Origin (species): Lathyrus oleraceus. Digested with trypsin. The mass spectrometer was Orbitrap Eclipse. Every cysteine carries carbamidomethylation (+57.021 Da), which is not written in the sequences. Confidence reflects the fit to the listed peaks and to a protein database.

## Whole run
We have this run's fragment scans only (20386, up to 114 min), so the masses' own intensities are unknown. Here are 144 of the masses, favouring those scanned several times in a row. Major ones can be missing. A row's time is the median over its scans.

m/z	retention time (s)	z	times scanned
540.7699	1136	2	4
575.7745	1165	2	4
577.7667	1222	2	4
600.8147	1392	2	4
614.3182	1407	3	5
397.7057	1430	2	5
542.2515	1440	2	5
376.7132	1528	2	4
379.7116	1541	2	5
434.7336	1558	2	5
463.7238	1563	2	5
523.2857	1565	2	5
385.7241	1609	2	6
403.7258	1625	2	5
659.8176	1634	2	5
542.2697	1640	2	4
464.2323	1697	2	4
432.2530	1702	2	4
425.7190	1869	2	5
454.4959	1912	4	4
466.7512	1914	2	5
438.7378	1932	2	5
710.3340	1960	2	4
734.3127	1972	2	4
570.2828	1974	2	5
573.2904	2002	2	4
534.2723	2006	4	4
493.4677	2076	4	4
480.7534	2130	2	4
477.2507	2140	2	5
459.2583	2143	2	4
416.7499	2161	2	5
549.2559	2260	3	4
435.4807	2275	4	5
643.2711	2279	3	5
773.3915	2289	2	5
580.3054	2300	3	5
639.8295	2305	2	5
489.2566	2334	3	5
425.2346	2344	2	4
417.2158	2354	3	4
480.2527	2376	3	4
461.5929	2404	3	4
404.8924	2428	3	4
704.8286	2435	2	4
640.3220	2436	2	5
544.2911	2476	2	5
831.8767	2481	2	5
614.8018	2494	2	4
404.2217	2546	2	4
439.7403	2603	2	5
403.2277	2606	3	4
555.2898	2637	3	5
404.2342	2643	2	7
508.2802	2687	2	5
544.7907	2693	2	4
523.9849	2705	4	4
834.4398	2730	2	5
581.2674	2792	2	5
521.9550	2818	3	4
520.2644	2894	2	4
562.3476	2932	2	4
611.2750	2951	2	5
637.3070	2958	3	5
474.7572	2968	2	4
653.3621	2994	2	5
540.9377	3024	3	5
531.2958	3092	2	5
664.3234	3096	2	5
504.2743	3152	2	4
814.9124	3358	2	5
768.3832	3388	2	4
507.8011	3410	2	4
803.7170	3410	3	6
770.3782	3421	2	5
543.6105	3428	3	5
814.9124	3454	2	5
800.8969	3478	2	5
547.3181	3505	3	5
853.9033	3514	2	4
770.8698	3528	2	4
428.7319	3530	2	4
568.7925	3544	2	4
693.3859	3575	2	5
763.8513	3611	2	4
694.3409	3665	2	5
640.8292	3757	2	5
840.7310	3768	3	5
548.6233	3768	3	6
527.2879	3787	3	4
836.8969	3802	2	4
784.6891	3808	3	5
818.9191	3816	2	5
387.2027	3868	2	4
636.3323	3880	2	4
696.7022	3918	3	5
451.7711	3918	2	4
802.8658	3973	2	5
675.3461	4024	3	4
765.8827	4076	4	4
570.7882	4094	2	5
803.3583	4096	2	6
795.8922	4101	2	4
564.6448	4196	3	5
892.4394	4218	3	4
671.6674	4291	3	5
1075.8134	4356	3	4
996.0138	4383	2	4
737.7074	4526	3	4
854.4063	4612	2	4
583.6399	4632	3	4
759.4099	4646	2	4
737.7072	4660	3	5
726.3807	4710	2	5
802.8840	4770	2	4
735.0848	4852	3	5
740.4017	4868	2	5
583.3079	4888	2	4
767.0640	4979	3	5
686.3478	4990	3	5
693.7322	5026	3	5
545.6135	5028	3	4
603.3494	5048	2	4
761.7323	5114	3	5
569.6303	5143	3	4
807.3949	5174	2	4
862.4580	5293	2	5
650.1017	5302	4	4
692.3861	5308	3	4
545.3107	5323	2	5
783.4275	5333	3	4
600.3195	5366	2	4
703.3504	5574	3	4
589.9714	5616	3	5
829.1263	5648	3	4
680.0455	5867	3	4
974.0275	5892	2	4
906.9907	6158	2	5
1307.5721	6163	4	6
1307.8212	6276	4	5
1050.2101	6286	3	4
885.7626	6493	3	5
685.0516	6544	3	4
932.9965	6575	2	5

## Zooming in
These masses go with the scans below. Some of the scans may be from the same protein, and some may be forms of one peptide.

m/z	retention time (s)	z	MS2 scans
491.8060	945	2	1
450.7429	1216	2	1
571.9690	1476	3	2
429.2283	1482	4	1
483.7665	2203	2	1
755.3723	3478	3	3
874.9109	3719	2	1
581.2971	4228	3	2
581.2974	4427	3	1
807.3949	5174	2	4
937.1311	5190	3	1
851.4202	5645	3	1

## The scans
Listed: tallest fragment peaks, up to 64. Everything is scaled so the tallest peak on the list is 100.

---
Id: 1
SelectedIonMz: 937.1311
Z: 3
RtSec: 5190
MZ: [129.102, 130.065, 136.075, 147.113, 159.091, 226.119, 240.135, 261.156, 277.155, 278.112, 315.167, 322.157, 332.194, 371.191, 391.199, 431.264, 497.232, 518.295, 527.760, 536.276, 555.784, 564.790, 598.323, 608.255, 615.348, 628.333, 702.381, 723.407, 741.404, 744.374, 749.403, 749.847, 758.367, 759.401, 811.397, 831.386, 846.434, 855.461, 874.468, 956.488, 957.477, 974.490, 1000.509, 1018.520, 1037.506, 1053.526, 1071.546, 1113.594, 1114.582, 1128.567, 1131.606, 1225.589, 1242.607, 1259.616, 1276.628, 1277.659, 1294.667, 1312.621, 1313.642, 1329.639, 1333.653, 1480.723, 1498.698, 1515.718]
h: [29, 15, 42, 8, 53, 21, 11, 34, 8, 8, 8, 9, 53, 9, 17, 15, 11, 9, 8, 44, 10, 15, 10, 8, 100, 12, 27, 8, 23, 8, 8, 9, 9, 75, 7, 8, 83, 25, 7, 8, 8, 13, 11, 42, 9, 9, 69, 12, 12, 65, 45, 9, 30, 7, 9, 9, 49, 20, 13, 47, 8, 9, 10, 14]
Candidate: EKGAELLNYLYWSNGPQSGSPSVANK [99%]
From: Uncharacterized protein (KIW84_057316, A0A9D5ANP0)
Interpreted peaks: 129.102 y1-H2O | 136.075 imm(Y) | 147.113 y1 | 159.091 imm(W) | 226.119 internal-PQ | 240.135 b2-H2O | 261.156 y2 | 277.155 internal-YL | 278.112 internal-NY | 315.167 b3 | 332.194 y3 | 371.191 internal-GAEL | 391.199 internal-LNY | 431.264 y4 | 497.232 b5-H2O | 518.295 y5 | 527.760 y11-NH3++ | 536.276 y11++ | 555.784 y12-H2O++ | 564.790 y12++ | 598.323 y6-NH3 | 615.348 y6 | 628.333 b6 | 702.381 y7 | 723.407 b7-H2O | 749.847 y15-NH3++ | 758.367 y15++ | 759.401 y8 | 831.386 y16-NH3++ | 846.434 y9 | 855.461 b8 | 956.488 y10-H2O | 957.477 y10-NH3 | 974.490 y10 | 1000.509 b9-H2O | 1018.520 b9 | 1053.526 y11-H2O | 1071.546 y11 | 1113.594 b10-H2O | 1114.582 b10-NH3 | 1128.567 y12 | 1131.606 b10 | 1225.589 y13-NH3 | 1242.607 y13 | 1276.628 y24++ | 1277.659 b11-NH3 | 1294.667 b11 | 1312.621 y14-NH3 | 1329.639 y14 | 1498.698 y15-NH3 | 1515.718 y15

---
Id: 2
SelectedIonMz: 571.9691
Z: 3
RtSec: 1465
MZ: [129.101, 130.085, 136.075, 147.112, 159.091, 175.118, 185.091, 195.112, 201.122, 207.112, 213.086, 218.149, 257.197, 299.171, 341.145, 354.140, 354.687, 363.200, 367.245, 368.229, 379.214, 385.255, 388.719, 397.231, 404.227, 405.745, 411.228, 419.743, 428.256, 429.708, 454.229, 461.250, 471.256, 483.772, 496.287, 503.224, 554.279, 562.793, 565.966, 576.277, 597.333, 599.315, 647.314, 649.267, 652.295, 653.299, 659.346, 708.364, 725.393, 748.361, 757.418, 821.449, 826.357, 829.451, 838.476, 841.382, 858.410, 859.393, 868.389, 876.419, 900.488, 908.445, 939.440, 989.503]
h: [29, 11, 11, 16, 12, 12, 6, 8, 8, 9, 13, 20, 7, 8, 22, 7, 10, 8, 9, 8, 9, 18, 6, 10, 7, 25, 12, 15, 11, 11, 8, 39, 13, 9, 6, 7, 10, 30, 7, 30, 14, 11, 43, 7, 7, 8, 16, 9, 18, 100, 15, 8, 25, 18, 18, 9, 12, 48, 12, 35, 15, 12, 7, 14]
Candidate: KKQPDQLQTADGWAK [99%]
From: Photosystem I reaction center subunit XI, chloroplastic (KIW84_033432, A0A9D4XXL8)
Interpreted peaks: 129.101 b2++ | 130.085 y1-NH3 | 147.112 y1 | 159.091 imm(W) | 185.091 internal-PD-CO | 201.122 y2-NH3 | 213.086 internal-PD | 218.149 y2 | 257.197 b2 | 299.171 b5++ | 341.145 internal-QPD | 354.687 b6-NH3++ | 363.200 b6++ | 367.245 b3-H2O | 368.229 b3-NH3 | 385.255 b3 | 404.227 y3 | 411.228 b7-NH3++ | 419.743 b7++ | 429.708 y8-H2O++ | 454.229 internal-PDQL | 461.250 y4 | 471.256 internal-QLQT | 483.772 b8++ | 565.966 prec-H2O+++ | 576.277 y5 | 597.333 b5 | 647.314 y6 | 708.364 b6-NH3 | 725.393 b6 | 748.361 y7 | 821.449 b7-NH3 | 838.476 b7 | 858.410 y8-H2O | 859.393 y8-NH3 | 876.419 y8 | 989.503 y9

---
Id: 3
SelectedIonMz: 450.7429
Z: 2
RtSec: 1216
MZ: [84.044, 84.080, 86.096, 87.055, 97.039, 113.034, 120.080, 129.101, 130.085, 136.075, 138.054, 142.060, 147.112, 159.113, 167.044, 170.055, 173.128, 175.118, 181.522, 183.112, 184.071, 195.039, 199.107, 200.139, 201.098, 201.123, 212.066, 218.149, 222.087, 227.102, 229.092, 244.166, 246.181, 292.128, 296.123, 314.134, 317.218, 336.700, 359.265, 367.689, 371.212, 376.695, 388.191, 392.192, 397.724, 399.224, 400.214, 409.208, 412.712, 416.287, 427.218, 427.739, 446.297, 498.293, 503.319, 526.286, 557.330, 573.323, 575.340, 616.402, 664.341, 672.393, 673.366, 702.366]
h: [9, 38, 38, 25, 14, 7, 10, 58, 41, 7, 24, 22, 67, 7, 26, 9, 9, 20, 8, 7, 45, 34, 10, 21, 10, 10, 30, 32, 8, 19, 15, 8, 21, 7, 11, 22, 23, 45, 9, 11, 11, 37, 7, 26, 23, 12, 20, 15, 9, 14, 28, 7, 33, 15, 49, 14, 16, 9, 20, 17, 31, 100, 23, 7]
Candidate: NNPESLVK [99%]
From: acetylglutamate kinase (KIW84_050929, A0A9D5AD54)
Interpreted peaks: 84.044 imm(E-H2O) | 84.080 imm(K-NH3) | 86.096 imm(L/I) | 87.055 a1 | 129.101 y1-H2O | 130.085 y1-NH3 | 147.112 y1 | 201.098 a2 | 212.066 b2-NH3 | 229.092 b2 | 246.181 y2 | 296.123 internal-PES-H2O | 314.134 internal-PES | 336.700 y6++ | 359.265 y3 | 427.218 internal-PESL | 446.297 y4 | 526.286 internal-PESLV | 557.330 y5-H2O | 575.340 y5 | 672.393 y6

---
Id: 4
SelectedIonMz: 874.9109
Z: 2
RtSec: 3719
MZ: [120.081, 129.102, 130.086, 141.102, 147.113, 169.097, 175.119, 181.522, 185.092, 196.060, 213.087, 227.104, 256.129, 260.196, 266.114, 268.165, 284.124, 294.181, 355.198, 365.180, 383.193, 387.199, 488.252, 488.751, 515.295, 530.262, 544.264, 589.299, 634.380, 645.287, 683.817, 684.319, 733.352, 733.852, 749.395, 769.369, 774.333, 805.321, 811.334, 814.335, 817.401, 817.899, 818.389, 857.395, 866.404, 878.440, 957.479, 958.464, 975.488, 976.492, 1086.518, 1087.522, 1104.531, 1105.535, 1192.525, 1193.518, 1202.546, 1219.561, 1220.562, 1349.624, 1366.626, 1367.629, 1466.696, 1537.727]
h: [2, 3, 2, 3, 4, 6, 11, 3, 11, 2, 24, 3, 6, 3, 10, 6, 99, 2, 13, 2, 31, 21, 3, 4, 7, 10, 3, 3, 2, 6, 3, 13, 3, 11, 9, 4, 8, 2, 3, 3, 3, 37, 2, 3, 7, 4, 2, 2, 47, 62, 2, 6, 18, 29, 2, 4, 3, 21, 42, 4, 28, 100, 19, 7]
Candidate: DPAVFDEPESFKPDR [99%]
From: Uncharacterized protein (KIW84_057316, A0A9D5ANP0)
Interpreted peaks: 120.081 imm(F) | 141.102 internal-PA-CO | 169.097 internal-PA | 175.119 y1 | 185.092 a2 | 213.087 b2 | 227.104 internal-EP | 256.129 a3 | 266.114 b3-H2O | 268.165 internal-PAV | 284.124 b3 | 355.198 a4 | 365.180 b4-H2O | 383.193 b4 | 387.199 y3 | 488.252 y8++ | 488.751 y8++ 13C | 515.295 y4 | 530.262 b5 | 589.299 internal-PESFK | 645.287 b6 | 683.817 y11++ | 733.352 y12++ | 749.395 y6 | 774.333 b7 | 817.401 y14++ | 866.404 prec-NH3++ | 878.440 y7 | 957.479 y8-H2O | 958.464 y8-NH3 | 975.488 y8 | 1086.518 y9-H2O | 1104.531 y9 | 1219.561 y10 | 1366.626 y11

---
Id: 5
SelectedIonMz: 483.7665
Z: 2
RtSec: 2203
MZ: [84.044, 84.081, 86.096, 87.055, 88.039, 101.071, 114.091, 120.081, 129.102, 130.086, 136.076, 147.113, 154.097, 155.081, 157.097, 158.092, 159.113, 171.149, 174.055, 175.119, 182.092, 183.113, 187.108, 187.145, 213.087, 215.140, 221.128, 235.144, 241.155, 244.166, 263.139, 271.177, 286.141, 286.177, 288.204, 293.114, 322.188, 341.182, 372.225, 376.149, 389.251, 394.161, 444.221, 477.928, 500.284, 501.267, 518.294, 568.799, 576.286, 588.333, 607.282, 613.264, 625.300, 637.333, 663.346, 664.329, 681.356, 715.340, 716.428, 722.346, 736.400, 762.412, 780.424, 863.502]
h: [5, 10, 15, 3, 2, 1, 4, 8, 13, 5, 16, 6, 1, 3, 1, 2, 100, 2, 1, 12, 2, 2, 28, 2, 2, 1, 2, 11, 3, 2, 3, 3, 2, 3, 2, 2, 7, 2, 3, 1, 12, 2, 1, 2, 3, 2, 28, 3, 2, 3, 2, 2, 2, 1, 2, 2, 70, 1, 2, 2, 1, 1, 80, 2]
Candidate: SVVYETLR [99%]
From: Uncharacterized protein (KIW84_057316, A0A9D5ANP0)
Interpreted peaks: 84.044 imm(E-H2O) | 86.096 imm(L/I) | 136.076 imm(Y) | 158.092 y1-NH3 | 159.113 a2 | 175.119 y1 | 187.108 b2 | 187.145 internal-TL-CO | 215.140 internal-TL | 235.144 internal-VY-CO | 263.139 internal-VY | 271.177 y2-NH3 | 286.177 b3 | 288.204 y2 | 293.114 internal-YE | 341.182 y5++ | 372.225 y3-NH3 | 376.149 internal-YET-H2O | 389.251 y3 | 394.161 internal-YET | 500.284 y4-H2O | 501.267 y4-NH3 | 518.294 y4 | 663.346 y5-H2O | 664.329 y5-NH3 | 681.356 y5 | 762.412 y6-H2O | 780.424 y6

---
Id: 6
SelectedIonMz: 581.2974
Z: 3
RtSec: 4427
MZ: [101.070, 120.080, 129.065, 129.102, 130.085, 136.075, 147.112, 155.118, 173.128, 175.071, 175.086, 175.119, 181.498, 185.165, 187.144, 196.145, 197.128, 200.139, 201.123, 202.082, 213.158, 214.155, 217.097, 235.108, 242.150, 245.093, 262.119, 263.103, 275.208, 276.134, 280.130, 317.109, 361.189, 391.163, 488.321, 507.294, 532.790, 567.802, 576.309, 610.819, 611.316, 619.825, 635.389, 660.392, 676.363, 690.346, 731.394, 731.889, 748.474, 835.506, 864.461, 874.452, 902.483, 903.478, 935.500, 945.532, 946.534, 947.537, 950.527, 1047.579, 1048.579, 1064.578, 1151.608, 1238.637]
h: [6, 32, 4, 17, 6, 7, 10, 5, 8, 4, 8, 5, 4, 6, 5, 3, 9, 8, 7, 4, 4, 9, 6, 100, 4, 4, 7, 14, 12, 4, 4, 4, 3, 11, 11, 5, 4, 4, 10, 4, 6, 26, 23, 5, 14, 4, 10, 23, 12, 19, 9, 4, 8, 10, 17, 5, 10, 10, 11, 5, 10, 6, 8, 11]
Candidate: DFQLSSNDSLFNVKK [99%]
From: Uncharacterized protein (KIW84_057316, A0A9D5ANP0)
Interpreted peaks: 101.070 imm(Q) | 120.080 imm(F) | 129.102 y1-H2O | 130.085 y1-NH3 | 147.112 y1 | 173.128 internal-LS-CO | 175.071 internal-SS | 201.123 internal-LS | 202.082 internal-SN | 214.155 internal-QL-CO | 235.108 a2 | 242.150 internal-QL | 245.093 b2-H2O | 262.119 internal-FN | 263.103 b2 | 275.208 y2 | 276.134 internal-FQ | 317.109 internal-SND | 361.189 internal-FNV | 391.163 b3 | 488.321 y4 | 532.790 y9++ | 567.802 y10-NH3++ | 576.309 y10++ | 610.819 y11-H2O++ | 611.316 y11-NH3++ | 619.825 y11++ | 635.389 y5 | 676.363 y12++ | 731.394 y13-H2O++ | 731.889 y13-NH3++ | 748.474 y6 | 835.506 y7 | 950.527 y8 | 1064.578 y9 | 1151.608 y10 | 1238.637 y11

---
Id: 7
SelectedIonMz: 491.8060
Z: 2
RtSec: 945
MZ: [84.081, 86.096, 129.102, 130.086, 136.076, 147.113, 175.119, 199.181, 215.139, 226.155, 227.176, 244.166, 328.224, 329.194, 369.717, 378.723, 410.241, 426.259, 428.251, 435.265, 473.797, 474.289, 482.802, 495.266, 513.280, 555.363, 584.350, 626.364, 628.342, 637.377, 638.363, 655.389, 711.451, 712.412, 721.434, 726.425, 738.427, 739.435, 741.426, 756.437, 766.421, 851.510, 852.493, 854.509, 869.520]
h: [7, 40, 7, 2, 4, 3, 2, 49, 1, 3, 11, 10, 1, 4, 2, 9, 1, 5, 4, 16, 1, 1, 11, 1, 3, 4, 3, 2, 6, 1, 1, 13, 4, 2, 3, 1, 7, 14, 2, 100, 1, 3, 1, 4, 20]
Candidate: LLTARPSPK [99%]
From: acetylglutamate kinase (KIW84_050929, A0A9D5AD54)
Interpreted peaks: 84.081 imm(K-NH3) | 86.096 imm(L/I) | 129.102 y1-H2O | 130.086 y1-NH3 | 147.113 y1 | 199.181 a2 | 215.139 internal-LT | 226.155 y2-H2O | 227.176 b2 | 244.166 y2 | 328.224 b3 | 329.194 internal-TAR | 369.717 y7-H2O++ | 378.723 y7++ | 410.241 y4-H2O | 426.259 y8-H2O++ | 428.251 y4 | 435.265 y8++ | 482.802 prec-H2O++ | 555.363 b5 | 584.350 y5 | 637.377 y6-H2O | 638.363 y6-NH3 | 655.389 y6 | 721.434 b7-H2O | 738.427 y7-H2O | 756.437 y7 | 851.510 y8-H2O | 852.493 y8-NH3 | 869.520 y8

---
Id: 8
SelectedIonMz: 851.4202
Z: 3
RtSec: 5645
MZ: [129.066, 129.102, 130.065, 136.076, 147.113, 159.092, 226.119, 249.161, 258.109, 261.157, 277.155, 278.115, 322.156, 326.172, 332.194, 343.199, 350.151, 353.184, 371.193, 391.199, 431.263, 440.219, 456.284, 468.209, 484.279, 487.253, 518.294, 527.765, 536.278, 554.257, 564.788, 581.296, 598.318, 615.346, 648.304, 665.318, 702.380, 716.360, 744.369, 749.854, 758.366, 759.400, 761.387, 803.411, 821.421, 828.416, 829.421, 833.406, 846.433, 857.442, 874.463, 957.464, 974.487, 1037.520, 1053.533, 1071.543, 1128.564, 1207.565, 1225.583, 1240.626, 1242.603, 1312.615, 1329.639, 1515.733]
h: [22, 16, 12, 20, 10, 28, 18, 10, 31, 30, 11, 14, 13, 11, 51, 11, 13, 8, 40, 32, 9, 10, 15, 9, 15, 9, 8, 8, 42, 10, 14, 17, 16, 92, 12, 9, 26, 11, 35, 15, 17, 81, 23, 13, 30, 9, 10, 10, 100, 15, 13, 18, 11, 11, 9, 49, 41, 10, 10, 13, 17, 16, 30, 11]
Relative to scan 1, the neutral mass is about 257.13 Da lighter. The peaks in common include scan 1's y11, y11++, y12, y12++, y13, y14, y15 and y15++. Shifted by that mass: that scan's b6 to 371.193 (b4 here), b8 to 598.318 (b6 here), b9 to 761.387 (b7 here), b10 to 874.463 (b8 here), b11 to 1037.520 (b9 here).
Candidate: GAELLNYLYWSNGPQSGSPSVANK [99%]
From: Uncharacterized protein (KIW84_057316, A0A9D5ANP0)
Interpreted peaks: 129.066 b2 | 129.102 y1-H2O | 136.076 imm(Y) | 147.113 y1 | 159.092 imm(W) | 226.119 internal-PQ | 249.161 internal-YL-CO | 258.109 b3 | 261.157 y2 | 277.155 internal-YL | 278.115 internal-NY | 322.156 internal-YW-CO | 332.194 y3 | 343.199 a4 | 350.151 internal-YW | 353.184 b4-H2O | 371.193 b4 | 391.199 internal-LNY | 431.263 y4 | 440.219 internal-YLY | 456.284 a5 | 484.279 b5 | 518.294 y5 | 527.765 y11-NH3++ | 536.278 y11++ | 554.257 internal-PQSGSP | 564.788 y12++ | 581.296 b6-NH3 | 598.318 b6 | 615.346 y6 | 665.318 y14++ | 702.380 y7 | 749.854 y15-NH3++ | 758.366 y15++ | 759.400 y8 | 761.387 b7 | 828.416 y9-H2O | 846.433 y9 | 857.442 b8-NH3 | 874.463 b8 | 957.464 y10-NH3 | 974.487 y10 | 1037.520 b9 | 1053.533 y11-H2O | 1071.543 y11 | 1128.564 y12 | 1225.583 y13-NH3 | 1242.603 y13 | 1312.615 y14-NH3 | 1329.639 y14 | 1515.733 y15

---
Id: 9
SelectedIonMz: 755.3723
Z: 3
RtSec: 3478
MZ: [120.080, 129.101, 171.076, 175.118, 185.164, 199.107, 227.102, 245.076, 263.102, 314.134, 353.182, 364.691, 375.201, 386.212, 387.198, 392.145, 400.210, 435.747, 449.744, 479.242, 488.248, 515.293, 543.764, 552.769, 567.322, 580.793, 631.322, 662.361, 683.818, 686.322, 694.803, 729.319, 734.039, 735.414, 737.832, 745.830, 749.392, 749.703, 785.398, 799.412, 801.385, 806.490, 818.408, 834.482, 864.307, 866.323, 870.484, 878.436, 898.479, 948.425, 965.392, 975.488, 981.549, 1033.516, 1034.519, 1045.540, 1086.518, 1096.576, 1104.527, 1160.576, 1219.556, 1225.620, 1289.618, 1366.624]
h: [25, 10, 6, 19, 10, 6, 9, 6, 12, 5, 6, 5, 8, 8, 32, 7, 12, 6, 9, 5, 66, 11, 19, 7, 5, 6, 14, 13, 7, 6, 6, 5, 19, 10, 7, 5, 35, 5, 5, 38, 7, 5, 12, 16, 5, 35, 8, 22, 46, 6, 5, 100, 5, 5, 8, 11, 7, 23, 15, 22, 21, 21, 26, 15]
Relative to scan 4, the neutral mass is about 515.29 Da heavier. Shared peaks include that scan's y6, y7, y8, y8++, y9, y10, y11 and y11++. Moved by the same mass: that scan's b3 to 799.412 (b7 here), b4 to 898.479 (b8 here), b5 to 1045.540 (b9 here), b6 to 1160.576 (b10 here), b7 to 1289.618 (b11 here).
Candidate: LVM[Oxidation]RDPAVFDEPESFKPDR [99%]
From: Uncharacterized protein (KIW84_057316, A0A9D5ANP0)
Interpreted peaks: 120.080 imm(F) | 175.118 y1 | 185.164 a2 | 199.107 internal-EP-CO | 227.102 internal-EP | 245.076 internal-DE | 263.102 internal-FD | 314.134 internal-PES | 364.691 b6++ | 375.201 y6++ | 387.198 y3 | 392.145 internal-FDE | 400.210 b7++ | 449.744 b8++ | 479.242 y8-H2O++ | 488.248 y8++ | 515.293 y4 | 543.764 y9-H2O++ | 552.769 y9++ | 567.322 b5-CH4SO | 580.793 b10++ | 631.322 b5 | 662.361 y5 | 683.818 y11++ | 734.039 prec-CH4SO+++ | 735.414 b7-CH4SO | 749.392 y6 | 799.412 b7 | 834.482 b8-CH4SO | 870.484 a8 | 878.436 y7 | 898.479 b8 | 975.488 y8 | 981.549 b9-CH4SO | 1045.540 b9 | 1086.518 y9-H2O | 1096.576 b10-CH4SO | 1104.527 y9 | 1160.576 b10 | 1219.556 y10 | 1225.620 b11-CH4SO | 1289.618 b11 | 1366.624 y11

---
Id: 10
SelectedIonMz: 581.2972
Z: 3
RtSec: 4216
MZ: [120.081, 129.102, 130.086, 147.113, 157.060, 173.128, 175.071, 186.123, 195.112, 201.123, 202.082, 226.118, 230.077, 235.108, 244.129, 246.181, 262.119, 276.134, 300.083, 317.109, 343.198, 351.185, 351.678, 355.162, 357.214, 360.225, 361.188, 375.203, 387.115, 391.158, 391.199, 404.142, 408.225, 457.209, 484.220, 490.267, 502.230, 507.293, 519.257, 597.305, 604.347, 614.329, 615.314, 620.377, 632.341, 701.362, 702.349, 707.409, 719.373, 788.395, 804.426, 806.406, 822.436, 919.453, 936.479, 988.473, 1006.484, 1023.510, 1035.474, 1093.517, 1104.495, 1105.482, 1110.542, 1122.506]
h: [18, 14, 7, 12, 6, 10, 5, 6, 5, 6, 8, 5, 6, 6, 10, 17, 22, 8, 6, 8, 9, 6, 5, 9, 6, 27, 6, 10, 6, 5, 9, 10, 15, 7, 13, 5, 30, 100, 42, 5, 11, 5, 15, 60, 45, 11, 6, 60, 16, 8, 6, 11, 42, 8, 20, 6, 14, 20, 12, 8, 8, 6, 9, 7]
Candidate: KDFQLSSNDSLFNVK [99%]
From: Uncharacterized protein (KIW84_057316, A0A9D5ANP0)
Interpreted peaks: 120.081 imm(F) | 129.102 y1-H2O | 130.086 y1-NH3 | 147.113 y1 | 157.060 internal-SS-H2O | 173.128 internal-LS-CO | 175.071 internal-SS | 201.123 internal-LS | 202.082 internal-SN | 226.118 b2-H2O | 230.077 internal-ND | 244.129 b2 | 246.181 y2 | 262.119 internal-FN | 276.134 internal-FQ | 317.109 internal-SND | 343.198 y3-NH3 | 351.185 b6-H2O++ | 351.678 b6-NH3++ | 360.225 y3 | 361.188 internal-FNV | 375.203 internal-LFN | 391.199 b3 | 404.142 internal-SSND | 490.267 y4-NH3 | 502.230 b4-NH3 | 507.293 y4 | 519.257 b4 | 604.347 a5 | 614.329 b5-H2O | 615.314 b5-NH3 | 620.377 y5 | 632.341 b5 | 701.362 b6-H2O | 702.349 b6-NH3 | 707.409 y6 | 719.373 b6 | 788.395 b7-H2O | 804.426 y7-H2O | 806.406 b7 | 822.436 y7 | 919.453 y8-NH3 | 936.479 y8 | 1006.484 y9-NH3 | 1023.510 y9 | 1035.474 b9 | 1093.517 y10-NH3 | 1104.495 b10-H2O | 1105.482 b10-NH3 | 1110.542 y10 | 1122.506 b10

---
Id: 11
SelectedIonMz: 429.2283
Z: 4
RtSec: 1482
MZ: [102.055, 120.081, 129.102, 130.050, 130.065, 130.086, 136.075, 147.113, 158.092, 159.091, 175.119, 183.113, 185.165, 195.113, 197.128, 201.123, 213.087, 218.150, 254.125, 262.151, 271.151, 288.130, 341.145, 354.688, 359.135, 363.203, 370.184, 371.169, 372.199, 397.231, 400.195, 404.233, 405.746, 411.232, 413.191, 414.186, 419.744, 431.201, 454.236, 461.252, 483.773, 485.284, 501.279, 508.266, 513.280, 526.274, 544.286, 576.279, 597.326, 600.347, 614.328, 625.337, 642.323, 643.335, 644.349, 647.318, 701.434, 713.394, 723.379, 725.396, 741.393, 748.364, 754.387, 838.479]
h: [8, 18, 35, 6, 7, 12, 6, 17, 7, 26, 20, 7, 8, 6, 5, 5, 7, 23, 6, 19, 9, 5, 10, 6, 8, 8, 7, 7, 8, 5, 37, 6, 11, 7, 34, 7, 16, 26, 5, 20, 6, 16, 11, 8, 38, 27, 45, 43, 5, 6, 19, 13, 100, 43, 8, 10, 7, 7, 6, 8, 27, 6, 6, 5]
The same neutral mass as scan 2, in a different charge state and at about the same time. The peaks in common include scan 2's b8++, y1, y2, y3, y4, y5, y6 and y7.
Candidate: KKQPDQLQTADGWAK [99%]
From: Photosystem I reaction center subunit XI, chloroplastic (KIW84_033432, A0A9D4XXL8)
Interpreted peaks: 129.102 b2++ | 130.086 y1-NH3 | 147.113 y1 | 159.091 imm(W) | 201.123 y2-NH3 | 218.150 y2 | 341.145 internal-QPD | 354.688 b6-NH3++ | 359.135 internal-DGW | 363.203 b6++ | 404.233 y3 | 411.232 b7-NH3++ | 419.744 b7++ | 461.252 y4 | 483.773 b8++ | 576.279 y5 | 647.318 y6 | 725.396 b6 | 748.364 y7 | 838.479 b7

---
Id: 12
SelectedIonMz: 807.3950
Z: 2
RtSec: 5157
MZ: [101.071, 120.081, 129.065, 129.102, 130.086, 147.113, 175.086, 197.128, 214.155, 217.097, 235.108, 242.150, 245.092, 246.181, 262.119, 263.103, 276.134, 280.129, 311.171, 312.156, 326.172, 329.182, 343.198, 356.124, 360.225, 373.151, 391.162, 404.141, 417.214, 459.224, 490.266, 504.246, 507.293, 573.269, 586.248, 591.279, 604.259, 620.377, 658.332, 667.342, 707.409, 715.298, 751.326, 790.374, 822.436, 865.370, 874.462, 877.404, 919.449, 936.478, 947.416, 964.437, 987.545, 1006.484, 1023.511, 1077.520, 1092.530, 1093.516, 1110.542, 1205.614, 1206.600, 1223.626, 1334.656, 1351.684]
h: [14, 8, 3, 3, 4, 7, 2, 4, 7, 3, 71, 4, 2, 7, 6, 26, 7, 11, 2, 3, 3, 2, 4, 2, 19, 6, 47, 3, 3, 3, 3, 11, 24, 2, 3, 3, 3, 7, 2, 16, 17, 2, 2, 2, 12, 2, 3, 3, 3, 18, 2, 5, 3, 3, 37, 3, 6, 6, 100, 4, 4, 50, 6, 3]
Against scan 10, the neutral mass is about 128.09 Da lighter. The peaks in common include that scan's y3, y4, y5, y6, y7, y8, y9 and y10. Moved by the same mass: that scan's b3 to 263.103 (b2 here), b4 to 391.162 (b3 here), b5 to 504.246 (b4 here), b6 to 591.279 (b5 here).
Candidate: DFQLSSNDSLFNVK [99%]
From: Uncharacterized protein (KIW84_057316, A0A9D5ANP0)
Interpreted peaks: 101.071 imm(Q) | 120.081 imm(F) | 129.102 y1-H2O | 130.086 y1-NH3 | 147.113 y1 | 214.155 internal-QL-CO | 235.108 a2 | 242.150 internal-QL | 245.092 b2-H2O | 246.181 y2 | 262.119 internal-FN | 263.103 b2 | 276.134 internal-FQ | 311.171 internal-QLS-H2O | 329.182 internal-QLS | 343.198 y3-NH3 | 360.225 y3 | 373.151 b3-H2O | 391.162 b3 | 404.141 internal-SSND | 490.266 y4-NH3 | 504.246 b4 | 507.293 y4 | 573.269 b5-H2O | 591.279 b5 | 620.377 y5 | 667.342 y12-H2O++ | 707.409 y6 | 822.436 y7 | 919.449 y8-NH3 | 936.478 y8 | 1006.484 y9-NH3 | 1023.511 y9 | 1092.530 y10-H2O | 1093.516 y10-NH3 | 1110.542 y10 | 1205.614 y11-H2O | 1206.600 y11-NH3 | 1223.626 y11 | 1334.656 y12-NH3 | 1351.684 y12

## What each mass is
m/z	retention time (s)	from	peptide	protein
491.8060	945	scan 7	LLTARPSPK	acetylglutamate kinase (A0A9D5AD54)
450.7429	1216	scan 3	NNPESLVK	acetylglutamate kinase (A0A9D5AD54)
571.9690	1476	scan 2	KKQPDQLQTADGWAK	Photosystem I reaction center subunit XI, chloroplastic (A0A9D4XXL8)
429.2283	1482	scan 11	KKQPDQLQTADGWAK	Photosystem I reaction center subunit XI, chloroplastic (A0A9D4XXL8)
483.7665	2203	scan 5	SVVYETLR	Uncharacterized protein (A0A9D5ANP0)
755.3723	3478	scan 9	LVM[Oxidation]RDPAVFDEPESFKPDR	Uncharacterized protein (A0A9D5ANP0)
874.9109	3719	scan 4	DPAVFDEPESFKPDR	Uncharacterized protein (A0A9D5ANP0)
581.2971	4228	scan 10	KDFQLSSNDSLFNVK	Uncharacterized protein (A0A9D5ANP0)
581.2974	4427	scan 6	DFQLSSNDSLFNVKK	Uncharacterized protein (A0A9D5ANP0)
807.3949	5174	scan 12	DFQLSSNDSLFNVK	Uncharacterized protein (A0A9D5ANP0)
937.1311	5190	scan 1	EKGAELLNYLYWSNGPQSGSPSVANK	Uncharacterized protein (A0A9D5ANP0)
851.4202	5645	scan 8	GAELLNYLYWSNGPQSGSPSVANK	Uncharacterized protein (A0A9D5ANP0)

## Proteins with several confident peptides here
- Scans 1, 4, 5, 6, 8, 9, 10 and 12: 8 peptides of Uncharacterized protein (KIW84_057316, A0A9D5ANP0). These scans cover residues 360-367, 381-396, 406-424 and 428-453 of its 493 residues.
- Scans 3 and 7: 2 peptides of acetylglutamate kinase (KIW84_050929, A0A9D5AD54). These scans cover residues 185-193 and 269-276 of its 341 residues.